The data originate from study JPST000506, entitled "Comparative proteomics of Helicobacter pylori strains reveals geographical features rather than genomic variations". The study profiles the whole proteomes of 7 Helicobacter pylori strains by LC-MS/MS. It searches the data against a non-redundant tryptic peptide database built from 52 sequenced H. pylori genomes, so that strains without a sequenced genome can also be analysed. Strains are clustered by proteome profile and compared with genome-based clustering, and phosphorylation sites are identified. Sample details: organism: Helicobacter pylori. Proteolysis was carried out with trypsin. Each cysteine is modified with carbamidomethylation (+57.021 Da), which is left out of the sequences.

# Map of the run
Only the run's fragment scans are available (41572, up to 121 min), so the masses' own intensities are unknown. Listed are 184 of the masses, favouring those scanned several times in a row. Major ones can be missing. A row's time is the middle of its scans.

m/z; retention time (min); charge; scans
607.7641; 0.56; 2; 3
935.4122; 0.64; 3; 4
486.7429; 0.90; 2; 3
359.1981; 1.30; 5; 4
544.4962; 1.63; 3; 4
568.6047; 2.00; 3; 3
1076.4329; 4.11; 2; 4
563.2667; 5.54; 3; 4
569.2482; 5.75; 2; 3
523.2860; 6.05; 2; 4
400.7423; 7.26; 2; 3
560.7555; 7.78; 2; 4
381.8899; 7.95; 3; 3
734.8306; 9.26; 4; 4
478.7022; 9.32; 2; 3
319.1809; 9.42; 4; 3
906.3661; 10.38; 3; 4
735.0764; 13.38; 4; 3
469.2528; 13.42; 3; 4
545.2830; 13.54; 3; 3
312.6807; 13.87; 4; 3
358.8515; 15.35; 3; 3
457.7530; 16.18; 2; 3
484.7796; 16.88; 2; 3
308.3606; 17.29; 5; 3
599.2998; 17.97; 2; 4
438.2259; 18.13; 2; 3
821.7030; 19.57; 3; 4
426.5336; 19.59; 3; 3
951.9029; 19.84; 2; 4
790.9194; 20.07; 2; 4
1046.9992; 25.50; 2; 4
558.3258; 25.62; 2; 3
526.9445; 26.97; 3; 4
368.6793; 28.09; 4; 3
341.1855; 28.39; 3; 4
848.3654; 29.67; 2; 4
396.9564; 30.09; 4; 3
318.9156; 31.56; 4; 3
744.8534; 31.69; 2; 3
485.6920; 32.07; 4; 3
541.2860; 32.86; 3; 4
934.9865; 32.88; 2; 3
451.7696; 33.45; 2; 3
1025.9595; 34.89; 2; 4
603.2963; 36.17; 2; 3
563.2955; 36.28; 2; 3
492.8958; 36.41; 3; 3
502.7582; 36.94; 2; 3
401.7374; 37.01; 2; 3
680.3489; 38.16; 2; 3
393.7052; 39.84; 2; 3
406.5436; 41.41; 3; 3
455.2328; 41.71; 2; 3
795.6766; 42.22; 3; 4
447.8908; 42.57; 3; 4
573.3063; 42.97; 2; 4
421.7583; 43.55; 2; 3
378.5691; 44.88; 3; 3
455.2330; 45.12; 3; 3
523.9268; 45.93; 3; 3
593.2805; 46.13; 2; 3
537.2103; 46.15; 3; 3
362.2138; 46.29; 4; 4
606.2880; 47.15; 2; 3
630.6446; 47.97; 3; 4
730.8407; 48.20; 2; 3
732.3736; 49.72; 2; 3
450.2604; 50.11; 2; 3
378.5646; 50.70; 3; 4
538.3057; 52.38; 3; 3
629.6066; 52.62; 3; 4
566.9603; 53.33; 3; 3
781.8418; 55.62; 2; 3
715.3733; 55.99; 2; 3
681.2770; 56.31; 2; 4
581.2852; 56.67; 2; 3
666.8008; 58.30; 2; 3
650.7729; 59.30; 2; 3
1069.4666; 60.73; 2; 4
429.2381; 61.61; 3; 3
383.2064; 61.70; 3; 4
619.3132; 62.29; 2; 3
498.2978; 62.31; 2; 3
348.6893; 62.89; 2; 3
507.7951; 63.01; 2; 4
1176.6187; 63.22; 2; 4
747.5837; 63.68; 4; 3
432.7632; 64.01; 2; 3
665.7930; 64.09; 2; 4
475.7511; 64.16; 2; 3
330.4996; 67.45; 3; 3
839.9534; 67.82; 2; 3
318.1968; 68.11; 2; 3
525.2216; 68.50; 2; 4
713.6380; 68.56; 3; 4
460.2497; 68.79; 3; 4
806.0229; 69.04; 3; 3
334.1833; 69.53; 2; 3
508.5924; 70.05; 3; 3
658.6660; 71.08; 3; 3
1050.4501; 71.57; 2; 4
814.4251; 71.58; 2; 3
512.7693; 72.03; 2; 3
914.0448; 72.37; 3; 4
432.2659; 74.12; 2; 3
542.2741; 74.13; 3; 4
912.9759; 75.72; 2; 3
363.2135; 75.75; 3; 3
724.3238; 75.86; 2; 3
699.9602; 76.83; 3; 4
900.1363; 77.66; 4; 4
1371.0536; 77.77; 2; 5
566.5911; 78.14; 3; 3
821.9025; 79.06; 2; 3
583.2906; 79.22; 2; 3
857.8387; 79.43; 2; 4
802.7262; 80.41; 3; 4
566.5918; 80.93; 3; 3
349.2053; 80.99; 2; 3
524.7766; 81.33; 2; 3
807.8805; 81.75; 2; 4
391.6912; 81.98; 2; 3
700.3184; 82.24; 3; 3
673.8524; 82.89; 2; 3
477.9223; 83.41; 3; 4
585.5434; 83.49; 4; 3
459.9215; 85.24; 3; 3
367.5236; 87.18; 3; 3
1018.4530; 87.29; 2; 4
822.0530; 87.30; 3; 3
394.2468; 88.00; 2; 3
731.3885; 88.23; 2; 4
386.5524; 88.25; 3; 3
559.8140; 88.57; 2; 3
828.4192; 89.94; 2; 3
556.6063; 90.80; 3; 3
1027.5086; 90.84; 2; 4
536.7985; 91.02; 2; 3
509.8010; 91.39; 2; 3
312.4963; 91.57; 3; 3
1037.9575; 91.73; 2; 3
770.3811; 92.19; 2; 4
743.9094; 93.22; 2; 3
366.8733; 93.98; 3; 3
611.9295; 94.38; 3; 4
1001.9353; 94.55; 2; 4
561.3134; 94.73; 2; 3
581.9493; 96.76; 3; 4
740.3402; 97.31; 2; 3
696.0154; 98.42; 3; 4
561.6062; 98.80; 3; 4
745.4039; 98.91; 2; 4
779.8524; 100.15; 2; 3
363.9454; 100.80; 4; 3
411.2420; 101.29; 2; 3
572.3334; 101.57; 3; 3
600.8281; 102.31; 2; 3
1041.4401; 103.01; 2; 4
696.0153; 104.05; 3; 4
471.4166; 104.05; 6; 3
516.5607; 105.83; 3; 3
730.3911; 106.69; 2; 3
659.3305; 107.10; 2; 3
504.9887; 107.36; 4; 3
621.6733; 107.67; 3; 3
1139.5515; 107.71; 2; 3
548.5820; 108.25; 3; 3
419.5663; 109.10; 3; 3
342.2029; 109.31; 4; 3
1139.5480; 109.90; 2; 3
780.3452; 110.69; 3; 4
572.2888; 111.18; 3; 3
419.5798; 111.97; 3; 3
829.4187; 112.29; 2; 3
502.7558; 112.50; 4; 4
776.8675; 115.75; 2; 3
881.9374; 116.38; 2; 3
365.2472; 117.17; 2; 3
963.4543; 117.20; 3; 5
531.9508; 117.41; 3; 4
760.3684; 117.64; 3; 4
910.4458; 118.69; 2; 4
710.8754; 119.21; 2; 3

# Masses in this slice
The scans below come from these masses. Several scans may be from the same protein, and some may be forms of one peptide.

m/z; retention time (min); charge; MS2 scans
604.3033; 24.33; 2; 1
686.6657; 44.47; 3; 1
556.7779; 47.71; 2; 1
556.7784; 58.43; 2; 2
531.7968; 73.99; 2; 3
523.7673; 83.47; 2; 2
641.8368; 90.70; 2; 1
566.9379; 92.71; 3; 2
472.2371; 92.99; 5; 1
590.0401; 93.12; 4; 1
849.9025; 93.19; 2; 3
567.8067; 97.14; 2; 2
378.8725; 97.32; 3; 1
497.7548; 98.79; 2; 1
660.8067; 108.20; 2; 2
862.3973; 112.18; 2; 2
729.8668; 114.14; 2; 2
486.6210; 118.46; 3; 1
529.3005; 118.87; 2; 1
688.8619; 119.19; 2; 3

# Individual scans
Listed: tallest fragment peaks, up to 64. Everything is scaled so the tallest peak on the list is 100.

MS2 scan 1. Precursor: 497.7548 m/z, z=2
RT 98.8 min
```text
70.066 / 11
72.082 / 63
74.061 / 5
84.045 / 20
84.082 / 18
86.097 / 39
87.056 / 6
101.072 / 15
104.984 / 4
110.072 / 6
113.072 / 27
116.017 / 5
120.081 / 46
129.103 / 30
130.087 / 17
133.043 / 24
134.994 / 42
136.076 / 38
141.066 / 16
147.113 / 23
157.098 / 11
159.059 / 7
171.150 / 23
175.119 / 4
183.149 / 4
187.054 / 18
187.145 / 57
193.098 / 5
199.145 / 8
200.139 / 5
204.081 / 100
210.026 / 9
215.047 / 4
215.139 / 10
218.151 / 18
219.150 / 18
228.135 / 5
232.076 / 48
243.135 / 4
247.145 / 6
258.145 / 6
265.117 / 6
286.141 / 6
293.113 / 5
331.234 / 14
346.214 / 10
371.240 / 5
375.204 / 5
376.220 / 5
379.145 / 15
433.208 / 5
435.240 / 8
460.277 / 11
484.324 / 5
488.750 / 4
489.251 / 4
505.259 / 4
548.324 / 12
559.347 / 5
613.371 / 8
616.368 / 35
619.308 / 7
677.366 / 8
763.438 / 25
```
Match: CAFGVELAK, possible; alternatively CAFGVEIAK, possible
Source protein: Cysteine--tRNA ligase (cysS, P41259)
Peak assignments for the leading candidate:
147.11  y1+
218.15  y2+
331.23  y3+
460.28  y4+
559.35  y5+
616.37  y6+
763.44  y7+
232.08  b2+
379.15  b3+
129.10  y1-H2O+
130.09  y1-NH3+
200.14  y2-H2O+
133.04  a1+
204.08  a2+
488.75  prec-H2O++
157.10  int(GV)
215.14  int(EL-CO)
243.14  int(EL)
286.14  int(GVE)
375.20  int(AFGV)
433.21  int(FGVE)
72.08  immonium V
84.05  immonium E-H2O
84.08  immonium K-NH3
86.10  immonium L/I
120.08  immonium F
489.25  prec-H2O++ isotope

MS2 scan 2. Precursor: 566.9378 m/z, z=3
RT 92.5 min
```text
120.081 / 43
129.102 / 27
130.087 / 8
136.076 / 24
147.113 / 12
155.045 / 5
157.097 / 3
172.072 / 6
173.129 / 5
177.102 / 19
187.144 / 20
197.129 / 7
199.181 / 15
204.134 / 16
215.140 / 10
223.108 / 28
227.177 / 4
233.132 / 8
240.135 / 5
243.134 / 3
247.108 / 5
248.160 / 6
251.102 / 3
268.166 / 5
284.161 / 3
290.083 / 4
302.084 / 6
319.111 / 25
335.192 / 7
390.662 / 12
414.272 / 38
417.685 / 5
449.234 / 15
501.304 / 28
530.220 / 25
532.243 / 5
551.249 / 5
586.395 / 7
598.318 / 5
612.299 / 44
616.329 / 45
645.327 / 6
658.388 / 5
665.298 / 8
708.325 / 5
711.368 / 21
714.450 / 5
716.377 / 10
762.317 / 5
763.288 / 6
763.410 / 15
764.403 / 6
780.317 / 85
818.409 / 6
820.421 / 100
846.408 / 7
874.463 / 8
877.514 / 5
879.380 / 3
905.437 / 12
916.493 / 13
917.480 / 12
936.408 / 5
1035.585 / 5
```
Match: SYKGDNDVGFDSPLGK, confident
Source protein: Cysteine--tRNA ligase (cysS, P41259)
Peak assignments:
147.11  y1+
204.13  y2+
414.27  y4+
501.30  y5+
616.33  y6+
820.42  y8+
251.10  b2+
551.25  b5+
780.32  b7+
390.66  b7++
879.38  b8+
936.41  b9+
129.10  y1-H2O+
130.09  y1-NH3+
598.32  y6-H2O+
763.29  b7-NH3+
223.11  a2+
157.10  int(VG)
268.17  int(PLG)
120.08  immonium F
136.08  immonium Y

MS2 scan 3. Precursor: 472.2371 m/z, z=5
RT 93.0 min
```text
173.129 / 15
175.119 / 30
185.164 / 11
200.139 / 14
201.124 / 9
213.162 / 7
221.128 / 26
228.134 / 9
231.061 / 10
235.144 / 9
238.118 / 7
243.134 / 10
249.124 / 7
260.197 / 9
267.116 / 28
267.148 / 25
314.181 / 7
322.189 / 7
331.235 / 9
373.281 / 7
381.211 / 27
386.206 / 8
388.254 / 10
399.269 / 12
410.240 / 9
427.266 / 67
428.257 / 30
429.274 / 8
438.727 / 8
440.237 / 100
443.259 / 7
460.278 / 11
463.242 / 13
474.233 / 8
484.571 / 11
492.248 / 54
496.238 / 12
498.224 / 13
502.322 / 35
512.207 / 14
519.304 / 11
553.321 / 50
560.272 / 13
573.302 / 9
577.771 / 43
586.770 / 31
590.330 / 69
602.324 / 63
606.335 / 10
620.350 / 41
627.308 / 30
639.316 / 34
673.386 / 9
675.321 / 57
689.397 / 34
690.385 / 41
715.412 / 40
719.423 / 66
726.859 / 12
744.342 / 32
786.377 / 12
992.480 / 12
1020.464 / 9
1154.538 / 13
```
Match: KANIYVCGPTVYDDAHLGHAR, confident
Source protein: Cysteine--tRNA ligase (cysS, P41259)
Peak assignments:
175.12  y1+
440.24  y4+
553.32  y5+
690.39  y6+
381.21  y7++
438.73  y8++
496.24  y9++
1154.54  y10+
577.77  y10++
627.31  y11++
484.57  y13+++
200.14  b2+
314.18  b3+
427.27  b4+
590.33  b5+
689.40  b6+
410.24  b4-NH3+
573.30  b5-NH3+
675.32  b12-NH3++
399.27  a4+
173.13  int(TV-CO)
201.12  int(TV)
228.13  int(NI)
231.06  int(DD)
322.19  int(AHL)

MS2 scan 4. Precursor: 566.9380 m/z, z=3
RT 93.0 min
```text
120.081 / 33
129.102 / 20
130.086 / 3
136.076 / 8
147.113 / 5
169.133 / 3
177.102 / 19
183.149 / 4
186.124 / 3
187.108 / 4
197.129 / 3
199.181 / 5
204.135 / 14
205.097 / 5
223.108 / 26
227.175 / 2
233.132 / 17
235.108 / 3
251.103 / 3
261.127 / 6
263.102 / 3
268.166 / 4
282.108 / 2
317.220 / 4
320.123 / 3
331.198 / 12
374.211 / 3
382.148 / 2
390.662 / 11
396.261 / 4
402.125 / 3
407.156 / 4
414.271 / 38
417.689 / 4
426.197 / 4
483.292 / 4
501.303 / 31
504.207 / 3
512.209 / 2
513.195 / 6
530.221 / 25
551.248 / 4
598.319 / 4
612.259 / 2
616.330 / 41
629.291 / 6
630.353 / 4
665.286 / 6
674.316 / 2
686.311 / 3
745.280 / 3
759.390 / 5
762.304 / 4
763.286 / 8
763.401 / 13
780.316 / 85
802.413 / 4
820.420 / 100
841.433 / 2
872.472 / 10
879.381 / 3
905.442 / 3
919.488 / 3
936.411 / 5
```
The same precursor as scan 2. Recurring here: scan 2's b8+, b9+, y1+, y2+, y4+, y5+, y6+ and y8+.
Match: SYKGDNDVGFDSPLGK, confident
Source protein: Cysteine--tRNA ligase (cysS, P41259)
Peak assignments:
147.11  y1+
204.14  y2+
317.22  y3+
414.27  y4+
501.30  y5+
616.33  y6+
763.40  y7+
820.42  y8+
919.49  y9+
251.10  b2+
551.25  b5+
665.29  b6+
780.32  b7+
390.66  b7++
879.38  b8+
936.41  b9+
129.10  y1-H2O+
130.09  y1-NH3+
186.12  y2-H2O+
187.11  y2-NH3+
396.26  y4-H2O+
483.29  y5-H2O+
598.32  y6-H2O+
802.41  y8-H2O+
762.30  b7-H2O+
763.29  b7-NH3+
382.15  b7-NH3++
223.11  a2+
177.10  int(GF-CO)
205.10  int(GF)
235.11  int(FD-CO)
263.10  int(FD)
268.17  int(PLG)
320.12  int(GFD)
402.13  int(GDND)
407.16  int(GFDS)
120.08  immonium F
136.08  immonium Y

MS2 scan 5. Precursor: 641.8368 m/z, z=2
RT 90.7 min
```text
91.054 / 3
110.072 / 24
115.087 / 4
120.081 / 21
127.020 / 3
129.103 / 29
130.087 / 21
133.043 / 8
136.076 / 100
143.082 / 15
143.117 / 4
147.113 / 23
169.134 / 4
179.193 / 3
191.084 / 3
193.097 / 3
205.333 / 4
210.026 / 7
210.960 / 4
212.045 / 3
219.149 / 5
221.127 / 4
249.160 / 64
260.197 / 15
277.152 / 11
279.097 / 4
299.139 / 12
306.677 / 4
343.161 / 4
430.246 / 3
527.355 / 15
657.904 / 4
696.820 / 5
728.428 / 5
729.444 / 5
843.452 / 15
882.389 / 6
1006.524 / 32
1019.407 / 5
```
Match: IYYDNSPAVLK, confident
Source protein: Efflux RND transporter permease subunit (HK440_07345, A0AAE7DUT3)
Peak assignments:
147.11  y1+
260.20  y2+
527.36  y5+
728.43  y7+
843.45  y8+
1006.52  y9+
277.15  b2+
129.10  y1-H2O+
130.09  y1-NH3+
249.16  a2+
279.10  int(YD)
136.08  immonium Y

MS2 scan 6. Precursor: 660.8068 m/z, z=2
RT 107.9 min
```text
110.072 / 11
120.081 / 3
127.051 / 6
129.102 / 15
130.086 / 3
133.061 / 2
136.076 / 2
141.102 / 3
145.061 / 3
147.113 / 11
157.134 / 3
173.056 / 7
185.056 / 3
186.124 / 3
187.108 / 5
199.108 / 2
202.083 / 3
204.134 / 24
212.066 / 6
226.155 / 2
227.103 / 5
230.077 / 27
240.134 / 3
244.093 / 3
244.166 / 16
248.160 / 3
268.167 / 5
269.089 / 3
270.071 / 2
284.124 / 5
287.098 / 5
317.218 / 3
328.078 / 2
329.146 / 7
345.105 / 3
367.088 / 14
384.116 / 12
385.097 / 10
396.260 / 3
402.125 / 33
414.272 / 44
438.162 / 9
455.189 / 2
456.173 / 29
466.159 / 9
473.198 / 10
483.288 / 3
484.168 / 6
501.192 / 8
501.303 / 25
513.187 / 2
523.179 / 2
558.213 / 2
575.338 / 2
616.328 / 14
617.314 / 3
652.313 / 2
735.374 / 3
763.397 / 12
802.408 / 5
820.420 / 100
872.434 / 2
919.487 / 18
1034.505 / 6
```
Relative to scan 2, this peptide measures about 378.19 Da lighter. The peaks in common include scan 2's y1+, y2+, y4+, y5+, y6+ and y8+. Moved by the same mass: scan 2's b5+ to 173.06 (b2+ here), b7+ to 402.13 (b4+ here), b8+ to 501.19 (b5+ here), b9+ to 558.21 (b6+ here).
Match: GDNDVGFDSPLGK, confident
Source protein: Cysteine--tRNA ligase (cysS, P41259)
Peak assignments:
147.11  y1+
204.13  y2+
317.22  y3+
414.27  y4+
501.30  y5+
616.33  y6+
763.40  y7+
820.42  y8+
919.49  y9+
1034.51  y10+
173.06  b2+
287.10  b3+
402.13  b4+
501.19  b5+
558.21  b6+
129.10  y1-H2O+
130.09  y1-NH3+
186.12  y2-H2O+
187.11  y2-NH3+
396.26  y4-H2O+
483.29  y5-H2O+
802.41  y8-H2O+
269.09  b3-H2O+
270.07  b3-NH3+
384.12  b4-H2O+
385.10  b4-NH3+
484.17  b5-NH3+
145.06  a2+
473.20  a5+
202.08  int(DN-CO)
230.08  int(DN)
268.17  int(PLG)
329.15  int(NDV)
345.11  int(DND)
120.08  immonium F

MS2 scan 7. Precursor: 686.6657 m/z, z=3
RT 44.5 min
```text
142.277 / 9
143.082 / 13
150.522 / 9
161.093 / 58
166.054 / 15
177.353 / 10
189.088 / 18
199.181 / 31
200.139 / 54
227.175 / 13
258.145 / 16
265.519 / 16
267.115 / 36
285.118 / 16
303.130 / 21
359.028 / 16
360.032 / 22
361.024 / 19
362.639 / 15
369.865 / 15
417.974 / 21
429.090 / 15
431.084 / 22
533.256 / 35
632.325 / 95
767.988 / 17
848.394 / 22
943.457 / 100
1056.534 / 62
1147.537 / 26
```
Match: unknown

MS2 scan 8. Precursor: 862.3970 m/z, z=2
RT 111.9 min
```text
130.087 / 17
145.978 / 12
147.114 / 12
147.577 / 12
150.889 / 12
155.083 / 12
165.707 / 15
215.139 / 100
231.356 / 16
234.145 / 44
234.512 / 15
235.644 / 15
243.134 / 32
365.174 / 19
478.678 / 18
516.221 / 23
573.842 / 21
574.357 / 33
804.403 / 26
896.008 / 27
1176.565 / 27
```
Match: EILECM[Oxidation]QDDLNISK, probable
Source protein: a variant or close relative of Cysteine--tRNA ligase (cysS, P41259)
Peak assignments:
147.11  y1+
234.15  y2+
574.36  y5+
243.13  b2+
130.09  y1-NH3+
215.14  a2+

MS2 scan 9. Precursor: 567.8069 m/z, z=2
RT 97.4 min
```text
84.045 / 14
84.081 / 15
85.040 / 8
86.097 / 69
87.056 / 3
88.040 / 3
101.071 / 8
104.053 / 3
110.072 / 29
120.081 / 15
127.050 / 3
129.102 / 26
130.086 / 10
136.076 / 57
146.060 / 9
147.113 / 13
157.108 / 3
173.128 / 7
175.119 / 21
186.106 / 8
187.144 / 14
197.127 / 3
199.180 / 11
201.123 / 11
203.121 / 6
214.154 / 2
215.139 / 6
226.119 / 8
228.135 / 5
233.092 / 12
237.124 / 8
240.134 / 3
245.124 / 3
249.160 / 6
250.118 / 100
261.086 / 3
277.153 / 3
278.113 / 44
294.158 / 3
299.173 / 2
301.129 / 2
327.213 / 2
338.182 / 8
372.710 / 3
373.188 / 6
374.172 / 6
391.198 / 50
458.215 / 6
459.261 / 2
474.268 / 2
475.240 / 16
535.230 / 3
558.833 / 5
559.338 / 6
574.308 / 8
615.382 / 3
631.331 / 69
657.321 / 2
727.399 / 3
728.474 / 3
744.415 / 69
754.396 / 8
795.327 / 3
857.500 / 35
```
Match: NYLLGVHYR, confident
Source protein: Cysteine--tRNA ligase (cysS, P41259)
Peak assignments:
175.12  y1+
338.18  y2+
475.24  y3+
574.31  y4+
631.33  y5+
744.42  y6+
372.71  y6++
857.50  y7+
278.11  b2+
391.20  b3+
157.11  y1-H2O+
458.22  y3-NH3+
261.09  b2-NH3+
373.19  b3-H2O+
374.17  b3-NH3+
87.06  a1+
250.12  a2+
249.16  int(YL-CO)
277.15  int(YL)
294.16  int(GVH)
301.13  int(HY)
86.10  immonium L/I
110.07  immonium H
136.08  immonium Y

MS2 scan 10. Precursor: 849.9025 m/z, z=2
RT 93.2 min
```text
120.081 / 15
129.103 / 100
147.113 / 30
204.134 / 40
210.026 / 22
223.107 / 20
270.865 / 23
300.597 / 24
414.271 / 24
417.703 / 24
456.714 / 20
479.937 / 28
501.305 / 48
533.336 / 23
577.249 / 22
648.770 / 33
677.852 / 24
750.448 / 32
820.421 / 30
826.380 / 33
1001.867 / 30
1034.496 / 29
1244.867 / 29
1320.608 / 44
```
The same neutral mass as scan 2, in a different charge state. The peaks in common include that scan's y1+, y2+, y4+, y5+ and y8+.
Match: SYKGDNDVGFDSPLGK, probable
Source protein: Cysteine--tRNA ligase (cysS, P41259)
Peak assignments:
147.11  y1+
204.13  y2+
414.27  y4+
501.31  y5+
820.42  y8+
1320.61  y13+
129.10  y1-H2O+
223.11  a2+
120.08  immonium F

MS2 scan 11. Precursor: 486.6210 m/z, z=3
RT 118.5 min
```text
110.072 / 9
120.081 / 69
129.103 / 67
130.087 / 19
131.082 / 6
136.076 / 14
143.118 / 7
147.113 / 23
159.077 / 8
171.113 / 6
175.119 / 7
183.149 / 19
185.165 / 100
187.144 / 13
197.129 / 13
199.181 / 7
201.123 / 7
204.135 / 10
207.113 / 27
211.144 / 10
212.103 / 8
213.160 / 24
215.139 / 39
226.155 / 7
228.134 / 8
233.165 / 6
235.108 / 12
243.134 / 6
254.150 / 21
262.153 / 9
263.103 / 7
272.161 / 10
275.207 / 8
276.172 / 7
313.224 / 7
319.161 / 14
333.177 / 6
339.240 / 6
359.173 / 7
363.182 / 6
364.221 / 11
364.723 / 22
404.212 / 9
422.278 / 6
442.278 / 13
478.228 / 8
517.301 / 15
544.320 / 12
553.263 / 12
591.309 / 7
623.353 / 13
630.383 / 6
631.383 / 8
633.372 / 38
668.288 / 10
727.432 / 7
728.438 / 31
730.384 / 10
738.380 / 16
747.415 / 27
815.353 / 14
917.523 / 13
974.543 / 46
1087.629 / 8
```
Match: VLGTLGGINPNFKK, confident
Source protein: Cysteine--tRNA ligase (cysS, P41259)
Peak assignments:
147.11  y1+
275.21  y2+
422.28  y3+
633.37  y5+
747.42  y6+
917.52  y8+
974.54  y9+
1087.63  y10+
544.32  y10++
623.35  y12++
213.16  b2+
129.10  y1-H2O+
130.09  y1-NH3+
730.38  y6-NH3+
185.17  a2+
131.08  int(GT-CO)
143.12  int(LG-CO)
159.08  int(GT)
171.11  int(LG)
187.14  int(TL-CO)
197.13  int(TL-H2O)
212.10  int(NP)
215.14  int(TL)
228.13  int(IN)
254.15  int(LGT-H2O)
272.16  int(LGT)
276.17  int(FK)
359.17  int(PNF)
120.08  immonium F
Likely interfering peptide: ELPLLAADK [z=2] - b2+ 243.13, y3+ 333.18, y4+ 404.21, y5+ 517.30, y6+ 630.38, y7+ 727.43

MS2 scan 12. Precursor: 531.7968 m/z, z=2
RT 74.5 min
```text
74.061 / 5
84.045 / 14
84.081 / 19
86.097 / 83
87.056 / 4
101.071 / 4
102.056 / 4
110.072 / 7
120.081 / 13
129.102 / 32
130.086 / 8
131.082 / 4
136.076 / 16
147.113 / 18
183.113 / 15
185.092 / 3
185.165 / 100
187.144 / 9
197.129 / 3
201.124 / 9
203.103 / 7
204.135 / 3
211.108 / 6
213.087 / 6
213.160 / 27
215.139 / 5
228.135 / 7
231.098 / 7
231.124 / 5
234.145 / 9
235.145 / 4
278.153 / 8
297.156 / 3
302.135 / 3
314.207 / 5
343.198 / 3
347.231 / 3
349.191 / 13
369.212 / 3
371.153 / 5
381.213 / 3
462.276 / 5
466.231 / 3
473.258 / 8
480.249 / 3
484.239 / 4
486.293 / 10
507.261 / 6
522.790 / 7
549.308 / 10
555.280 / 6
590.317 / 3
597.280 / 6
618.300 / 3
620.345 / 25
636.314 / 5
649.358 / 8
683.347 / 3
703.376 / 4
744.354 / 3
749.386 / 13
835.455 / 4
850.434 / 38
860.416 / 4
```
Match: VLTEASIAMK, confident
Source protein: Bifunctional DNA-directed RNA polymerase subunit beta-beta' (rpoBC, O25806)
Peak assignments:
147.11  y1+
278.15  y2+
349.19  y3+
462.28  y4+
549.31  y5+
620.35  y6+
749.39  y7+
850.43  y8+
213.16  b2+
314.21  b3+
129.10  y1-H2O+
130.09  y1-NH3+
473.26  y9-H2O++
185.17  a2+
522.79  prec-H2O++
183.11  int(SI-H2O)
187.14  int(LT-CO)
197.13  int(LT-H2O)
201.12  int(SI)
203.10  int(TE-CO)
213.09  int(TE-H2O)
215.14  int(LT)
231.10  int(TE)
302.14  int(TEA)
343.20  int(ASIA)
74.06  immonium T
84.05  immonium E-H2O
84.08  immonium K-NH3
86.10  immonium L/I
102.06  immonium E

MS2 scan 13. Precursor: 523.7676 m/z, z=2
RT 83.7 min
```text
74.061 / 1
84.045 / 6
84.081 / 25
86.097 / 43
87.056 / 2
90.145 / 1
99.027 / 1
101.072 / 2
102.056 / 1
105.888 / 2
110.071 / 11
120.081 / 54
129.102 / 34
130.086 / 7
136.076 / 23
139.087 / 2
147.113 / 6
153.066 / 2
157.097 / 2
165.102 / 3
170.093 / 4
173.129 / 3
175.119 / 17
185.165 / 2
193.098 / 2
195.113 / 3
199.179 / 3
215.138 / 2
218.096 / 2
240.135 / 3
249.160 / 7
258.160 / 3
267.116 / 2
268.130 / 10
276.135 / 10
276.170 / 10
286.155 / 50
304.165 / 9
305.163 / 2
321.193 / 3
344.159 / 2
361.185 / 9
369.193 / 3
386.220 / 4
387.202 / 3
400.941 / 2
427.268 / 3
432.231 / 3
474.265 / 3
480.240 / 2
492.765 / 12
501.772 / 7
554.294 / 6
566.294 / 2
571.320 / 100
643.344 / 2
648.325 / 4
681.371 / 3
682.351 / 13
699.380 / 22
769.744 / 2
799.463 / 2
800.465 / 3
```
Match: unknown

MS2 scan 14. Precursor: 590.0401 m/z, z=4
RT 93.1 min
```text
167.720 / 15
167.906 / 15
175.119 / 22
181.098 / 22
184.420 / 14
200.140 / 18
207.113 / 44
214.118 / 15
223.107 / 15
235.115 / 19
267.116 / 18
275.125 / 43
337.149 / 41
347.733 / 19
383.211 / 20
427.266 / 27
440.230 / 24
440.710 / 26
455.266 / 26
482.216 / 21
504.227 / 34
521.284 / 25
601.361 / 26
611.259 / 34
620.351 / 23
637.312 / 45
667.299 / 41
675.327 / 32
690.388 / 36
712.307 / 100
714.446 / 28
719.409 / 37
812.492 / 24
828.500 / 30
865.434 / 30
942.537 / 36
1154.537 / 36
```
Same neutral mass as scan 3, in a different charge state and at about the same time. The peaks in common include that scan's b2+, b4+, y1+, y4+, y6+ and y10+.
Match: KANIYVCGPTVYDDAHLGHAR, probable
Source protein: Cysteine--tRNA ligase (cysS, P41259)
Peak assignments:
175.12  y1+
383.21  y3+
440.23  y4+
690.39  y6+
1154.54  y10+
200.14  b2+
427.27  b4+
675.33  b12-NH3++

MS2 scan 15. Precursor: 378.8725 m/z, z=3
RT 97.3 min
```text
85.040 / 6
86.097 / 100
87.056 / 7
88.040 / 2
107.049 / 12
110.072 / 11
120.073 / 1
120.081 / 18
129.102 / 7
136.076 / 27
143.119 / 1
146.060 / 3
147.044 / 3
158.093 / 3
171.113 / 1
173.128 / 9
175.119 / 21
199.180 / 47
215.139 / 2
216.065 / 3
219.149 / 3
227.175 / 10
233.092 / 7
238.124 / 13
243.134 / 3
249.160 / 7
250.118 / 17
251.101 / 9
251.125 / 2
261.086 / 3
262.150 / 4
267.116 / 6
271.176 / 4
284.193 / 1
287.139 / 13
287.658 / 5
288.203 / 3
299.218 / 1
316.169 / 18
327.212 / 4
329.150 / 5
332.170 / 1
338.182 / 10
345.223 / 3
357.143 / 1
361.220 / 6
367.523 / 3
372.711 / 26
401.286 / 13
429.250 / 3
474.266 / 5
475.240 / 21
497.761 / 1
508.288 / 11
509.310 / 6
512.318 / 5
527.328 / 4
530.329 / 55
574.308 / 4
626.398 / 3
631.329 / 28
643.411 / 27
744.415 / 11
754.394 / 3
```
The same neutral mass as scan 9, at another charge and at about the same time. Recurring here: that scan's y1+, y2+, y3+, y4+, y5+, y6+ and y6++.
Match: NYLLGVHYR, confident
Source protein: Cysteine--tRNA ligase (cysS, P41259)
Peak assignments:
175.12  y1+
338.18  y2+
475.24  y3+
238.12  y3++
574.31  y4+
287.66  y4++
631.33  y5+
316.17  y5++
744.42  y6+
372.71  y6++
429.25  y7++
158.09  y1-NH3+
261.09  b2-NH3+
87.06  a1+
250.12  a2+
143.12  int(LG-CO)
171.11  int(LG)
199.18  int(LL-CO)
227.18  int(LL)
86.10  immonium L/I
110.07  immonium H
136.08  immonium Y
Likely interfering peptide: RAVISVFVSR [z=3] - y2+ 262.15, b3+ 327.21, y3+ 361.22, y4+ 508.29, b5+ 527.33, b6+ 626.40

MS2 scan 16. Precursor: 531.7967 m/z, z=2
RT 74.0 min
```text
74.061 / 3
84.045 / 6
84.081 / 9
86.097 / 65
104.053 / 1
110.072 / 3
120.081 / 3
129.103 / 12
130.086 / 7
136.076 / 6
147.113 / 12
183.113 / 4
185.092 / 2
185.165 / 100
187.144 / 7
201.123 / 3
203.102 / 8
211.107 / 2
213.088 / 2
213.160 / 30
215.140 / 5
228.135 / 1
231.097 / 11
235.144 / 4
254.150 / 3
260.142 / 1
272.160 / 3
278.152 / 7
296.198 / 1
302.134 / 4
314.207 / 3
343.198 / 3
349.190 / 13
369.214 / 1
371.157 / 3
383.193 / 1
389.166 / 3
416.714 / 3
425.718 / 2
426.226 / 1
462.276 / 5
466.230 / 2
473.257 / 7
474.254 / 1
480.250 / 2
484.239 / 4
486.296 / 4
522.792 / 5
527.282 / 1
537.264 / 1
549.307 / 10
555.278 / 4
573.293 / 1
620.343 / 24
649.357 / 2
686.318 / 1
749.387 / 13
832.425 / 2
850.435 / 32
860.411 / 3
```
Same precursor as scan 12. The peaks in common include scan 12's y1+, y2+, y3+, y4+, y5+, y6+, y7+ and y8+.
Match: VLTEASIAMK, confident
Source protein: Bifunctional DNA-directed RNA polymerase subunit beta-beta' (rpoBC, O25806)
Peak assignments:
147.11  y1+
278.15  y2+
349.19  y3+
462.28  y4+
549.31  y5+
620.34  y6+
749.39  y7+
850.44  y8+
425.72  y8++
213.16  b2+
314.21  b3+
129.10  y1-H2O+
130.09  y1-NH3+
260.14  y2-H2O+
832.43  y8-H2O+
416.71  y8-H2O++
473.26  y9-H2O++
296.20  b3-H2O+
185.17  a2+
522.79  prec-H2O++
183.11  int(SI-H2O)
187.14  int(LT-CO)
201.12  int(SI)
203.10  int(TE-CO)
213.09  int(TE-H2O)
215.14  int(LT)
231.10  int(TE)
254.15  int(ASI-H2O)
272.16  int(ASI)
302.13  int(TEA)
343.20  int(ASIA)
389.17  int(TEAS)
74.06  immonium T
84.05  immonium E-H2O
84.08  immonium K-NH3
86.10  immonium L/I
104.05  immonium M

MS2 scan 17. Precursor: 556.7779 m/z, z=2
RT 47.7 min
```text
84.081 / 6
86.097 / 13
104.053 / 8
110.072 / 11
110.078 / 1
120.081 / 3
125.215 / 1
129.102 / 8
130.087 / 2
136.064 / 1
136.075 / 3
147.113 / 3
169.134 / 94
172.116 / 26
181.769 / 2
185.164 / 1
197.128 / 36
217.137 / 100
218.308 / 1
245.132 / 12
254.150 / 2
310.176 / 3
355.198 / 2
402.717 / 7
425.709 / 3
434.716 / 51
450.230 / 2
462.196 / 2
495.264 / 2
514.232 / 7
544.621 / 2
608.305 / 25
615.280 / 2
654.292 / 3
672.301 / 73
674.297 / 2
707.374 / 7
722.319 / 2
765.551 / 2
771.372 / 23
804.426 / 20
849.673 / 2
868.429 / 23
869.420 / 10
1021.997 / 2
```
Match: MIPVGTGM[Oxidation]YK, confident
Source protein: Bifunctional DNA-directed RNA polymerase subunit beta-beta' (rpoBC, O25806)
Peak assignments:
147.11  y1+
310.18  y2+
514.23  y4+
615.28  y5+
672.30  y6+
771.37  y7+
868.43  y8+
434.72  y8++
245.13  b2+
129.10  y1-H2O+
130.09  y1-NH3+
608.31  y6-CH4SO+
654.29  y6-H2O+
707.37  y7-CH4SO+
804.43  y8-CH4SO+
402.72  y8-CH4SO++
425.71  y8-H2O++
217.14  a2+
169.13  int(PV-CO)
197.13  int(PV)
254.15  int(PVG)
355.20  int(PVGT)
84.08  immonium K-NH3
86.10  immonium L/I
104.05  immonium M
136.08  immonium Y

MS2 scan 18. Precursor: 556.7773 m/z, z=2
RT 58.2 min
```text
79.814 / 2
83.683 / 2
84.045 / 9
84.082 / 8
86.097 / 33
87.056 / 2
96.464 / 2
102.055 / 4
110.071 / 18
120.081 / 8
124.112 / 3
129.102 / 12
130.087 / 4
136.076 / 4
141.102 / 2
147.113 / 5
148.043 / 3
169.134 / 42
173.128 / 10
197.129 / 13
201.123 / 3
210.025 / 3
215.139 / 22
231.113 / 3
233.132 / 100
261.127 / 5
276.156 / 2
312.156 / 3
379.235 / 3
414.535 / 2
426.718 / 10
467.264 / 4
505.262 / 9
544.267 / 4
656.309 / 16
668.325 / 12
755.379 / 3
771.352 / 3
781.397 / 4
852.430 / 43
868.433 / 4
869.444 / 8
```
Match: M[Oxidation]IPVGTGMYK, probable
Source protein: Bifunctional DNA-directed RNA polymerase subunit beta-beta' (rpoBC, O25806)
Peak assignments:
147.11  y1+
656.31  y6+
755.38  y7+
852.43  y8+
426.72  y8++
261.13  b2+
129.10  y1-H2O+
130.09  y1-NH3+
197.13  b2-CH4SO+
233.13  a2+
84.08  immonium K-NH3
86.10  immonium L/I
136.08  immonium Y

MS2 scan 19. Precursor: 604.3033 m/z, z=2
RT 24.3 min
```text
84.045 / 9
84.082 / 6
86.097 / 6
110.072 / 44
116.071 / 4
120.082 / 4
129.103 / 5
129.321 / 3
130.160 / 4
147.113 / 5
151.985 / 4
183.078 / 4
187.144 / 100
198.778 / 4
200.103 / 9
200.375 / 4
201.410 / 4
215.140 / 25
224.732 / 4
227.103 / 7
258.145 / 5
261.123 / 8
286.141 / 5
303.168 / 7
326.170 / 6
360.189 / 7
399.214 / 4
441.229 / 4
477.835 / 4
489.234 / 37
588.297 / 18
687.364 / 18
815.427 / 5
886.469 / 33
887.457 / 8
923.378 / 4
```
Match: none found

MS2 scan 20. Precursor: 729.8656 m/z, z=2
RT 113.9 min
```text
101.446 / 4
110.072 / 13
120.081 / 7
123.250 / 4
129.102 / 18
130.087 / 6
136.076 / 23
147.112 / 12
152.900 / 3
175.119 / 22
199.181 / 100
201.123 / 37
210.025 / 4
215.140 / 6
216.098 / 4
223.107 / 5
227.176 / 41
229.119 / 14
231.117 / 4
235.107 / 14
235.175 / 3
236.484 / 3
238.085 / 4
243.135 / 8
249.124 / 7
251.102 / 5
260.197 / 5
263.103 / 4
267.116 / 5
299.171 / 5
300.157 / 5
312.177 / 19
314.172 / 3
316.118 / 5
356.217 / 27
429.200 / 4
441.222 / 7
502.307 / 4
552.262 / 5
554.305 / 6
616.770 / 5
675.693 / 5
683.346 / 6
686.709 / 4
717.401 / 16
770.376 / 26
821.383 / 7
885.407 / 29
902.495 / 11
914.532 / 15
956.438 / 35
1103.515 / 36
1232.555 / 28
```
Match: none found

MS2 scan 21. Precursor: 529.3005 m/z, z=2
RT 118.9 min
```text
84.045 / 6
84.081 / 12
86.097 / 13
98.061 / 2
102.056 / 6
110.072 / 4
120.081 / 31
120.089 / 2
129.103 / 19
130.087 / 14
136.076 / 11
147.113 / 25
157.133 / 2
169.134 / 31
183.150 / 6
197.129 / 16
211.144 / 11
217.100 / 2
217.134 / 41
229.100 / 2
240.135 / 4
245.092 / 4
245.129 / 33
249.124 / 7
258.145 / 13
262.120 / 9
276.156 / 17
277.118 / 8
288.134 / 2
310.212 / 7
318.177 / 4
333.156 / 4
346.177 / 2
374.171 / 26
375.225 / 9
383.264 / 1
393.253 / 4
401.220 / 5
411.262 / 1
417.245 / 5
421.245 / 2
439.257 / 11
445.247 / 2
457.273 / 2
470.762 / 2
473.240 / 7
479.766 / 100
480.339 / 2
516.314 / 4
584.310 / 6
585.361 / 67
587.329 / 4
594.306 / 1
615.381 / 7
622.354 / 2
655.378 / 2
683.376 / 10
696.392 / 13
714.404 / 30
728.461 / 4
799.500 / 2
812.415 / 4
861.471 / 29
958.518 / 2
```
Match: VPFEPLVEK, confident
Source protein: a variant or close relative of Cysteine--tRNA ligase (cysS, P41259)
Peak assignments:
147.11  y1+
276.16  y2+
375.23  y3+
585.36  y5+
714.40  y6+
861.47  y7+
958.52  y8+
479.77  y8++
197.13  b2+
473.24  b4+
683.38  b6+
129.10  y1-H2O+
130.09  y1-NH3+
258.15  y2-H2O+
696.39  y6-H2O+
470.76  y8-H2O++
169.13  a2+
445.25  a4+
655.38  a6+
183.15  int(PL-CO)
211.14  int(PL)
217.13  int(PF-CO)
245.13  int(PF)
249.12  int(FE-CO)
277.12  int(FE)
310.21  int(PLV)
374.17  int(PFE)
439.26  int(EPLV)
584.31  int(PFEPL)
84.05  immonium E-H2O
84.08  immonium K-NH3
86.10  immonium L/I
102.06  immonium E
120.08  immonium F

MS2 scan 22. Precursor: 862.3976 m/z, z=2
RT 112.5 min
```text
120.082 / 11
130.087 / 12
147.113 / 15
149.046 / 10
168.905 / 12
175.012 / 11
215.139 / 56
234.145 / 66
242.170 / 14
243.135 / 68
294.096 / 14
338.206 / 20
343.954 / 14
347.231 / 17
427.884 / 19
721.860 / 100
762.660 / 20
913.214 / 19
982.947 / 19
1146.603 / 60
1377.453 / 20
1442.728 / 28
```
The same precursor as scan 8. Recurring here: that scan's b2+, y1+ and y2+.
Match: EILECM[Oxidation]QDDLNISK, probable
Source protein: a variant or close relative of Cysteine--tRNA ligase (cysS, P41259)
Peak assignments:
147.11  y1+
234.15  y2+
347.23  y3+
243.14  b2+
130.09  y1-NH3+
338.21  b3-H2O+
215.14  a2+

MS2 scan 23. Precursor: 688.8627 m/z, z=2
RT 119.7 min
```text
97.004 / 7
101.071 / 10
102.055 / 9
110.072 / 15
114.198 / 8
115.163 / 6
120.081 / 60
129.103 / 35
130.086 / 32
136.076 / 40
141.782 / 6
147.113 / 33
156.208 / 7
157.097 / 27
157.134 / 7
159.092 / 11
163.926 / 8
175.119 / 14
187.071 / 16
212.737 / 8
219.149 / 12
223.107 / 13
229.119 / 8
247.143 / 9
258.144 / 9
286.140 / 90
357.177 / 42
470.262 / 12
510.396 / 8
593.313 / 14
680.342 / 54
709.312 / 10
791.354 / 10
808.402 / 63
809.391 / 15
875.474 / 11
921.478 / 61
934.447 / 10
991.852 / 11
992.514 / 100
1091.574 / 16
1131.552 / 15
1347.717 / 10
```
Match: VGEVALQSAEFAR, confident
Source protein: TMEM205-like domain-containing protein (BB406_03745, A0A083YCS9)
Peak assignments:
175.12  y1+
593.31  y5+
680.34  y6+
808.40  y7+
921.48  y8+
992.51  y9+
1091.57  y10+
157.10  b2+
286.14  b3+
1131.55  b11+
791.35  y7-NH3+
129.10  a2+
258.14  a3+
187.07  int(GE)
229.12  int(EV)
357.18  int(GEVA)
101.07  immonium Q
102.06  immonium E
120.08  immonium F

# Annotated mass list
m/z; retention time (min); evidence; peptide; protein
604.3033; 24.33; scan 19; unknown; -
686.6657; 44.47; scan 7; unknown; -
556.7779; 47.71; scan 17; MIPVGTGM[Oxidation]YK; rpoBC
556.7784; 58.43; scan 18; M[Oxidation]IPVGTGMYK; rpoBC
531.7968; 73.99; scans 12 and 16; VLTEASIAMK; rpoBC
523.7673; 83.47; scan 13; unknown; -
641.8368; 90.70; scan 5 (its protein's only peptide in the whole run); IYYDNSPAVLK; Efflux RND transporter permease subunit (A0AAE7DUT3) (rests on one peptide)
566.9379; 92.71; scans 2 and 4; SYKGDNDVGFDSPLGK; cysS
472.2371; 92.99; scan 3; KANIYVCGPTVYDDAHLGHAR; cysS
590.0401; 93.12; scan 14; KANIYVCGPTVYDDAHLGHAR; cysS
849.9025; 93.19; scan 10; SYKGDNDVGFDSPLGK; cysS
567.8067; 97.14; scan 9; NYLLGVHYR; cysS
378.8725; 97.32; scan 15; NYLLGVHYR; cysS
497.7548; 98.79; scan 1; CAFGVELAK (I or L uncertain); cysS
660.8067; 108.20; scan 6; GDNDVGFDSPLGK; cysS
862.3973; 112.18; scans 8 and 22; EILECM[Oxidation]QDDLNISK; a variant or close relative of cysS
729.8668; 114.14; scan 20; unknown; -
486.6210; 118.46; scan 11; VLGTLGGINPNFKK; cysS
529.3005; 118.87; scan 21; VPFEPLVEK; a variant or close relative of cysS
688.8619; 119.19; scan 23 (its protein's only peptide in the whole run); VGEVALQSAEFAR; TMEM205-like domain-containing protein (A0A083YCS9) (rests on one peptide)

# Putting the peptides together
- Scans 1, 2, 3, 4, 6, 8, 9, 10, 11, 14, 15, 21 and 22: 8 peptides of Cysteine--tRNA ligase (cysS, P41259) or of its close relatives.
- Scans 12, 16, 17 and 18: 2 peptides of Bifunctional DNA-directed RNA polymerase subunit beta-beta' (rpoBC, O25806). These scans cover residues 2841-2850 and 2866-2875 of its 2890 residues.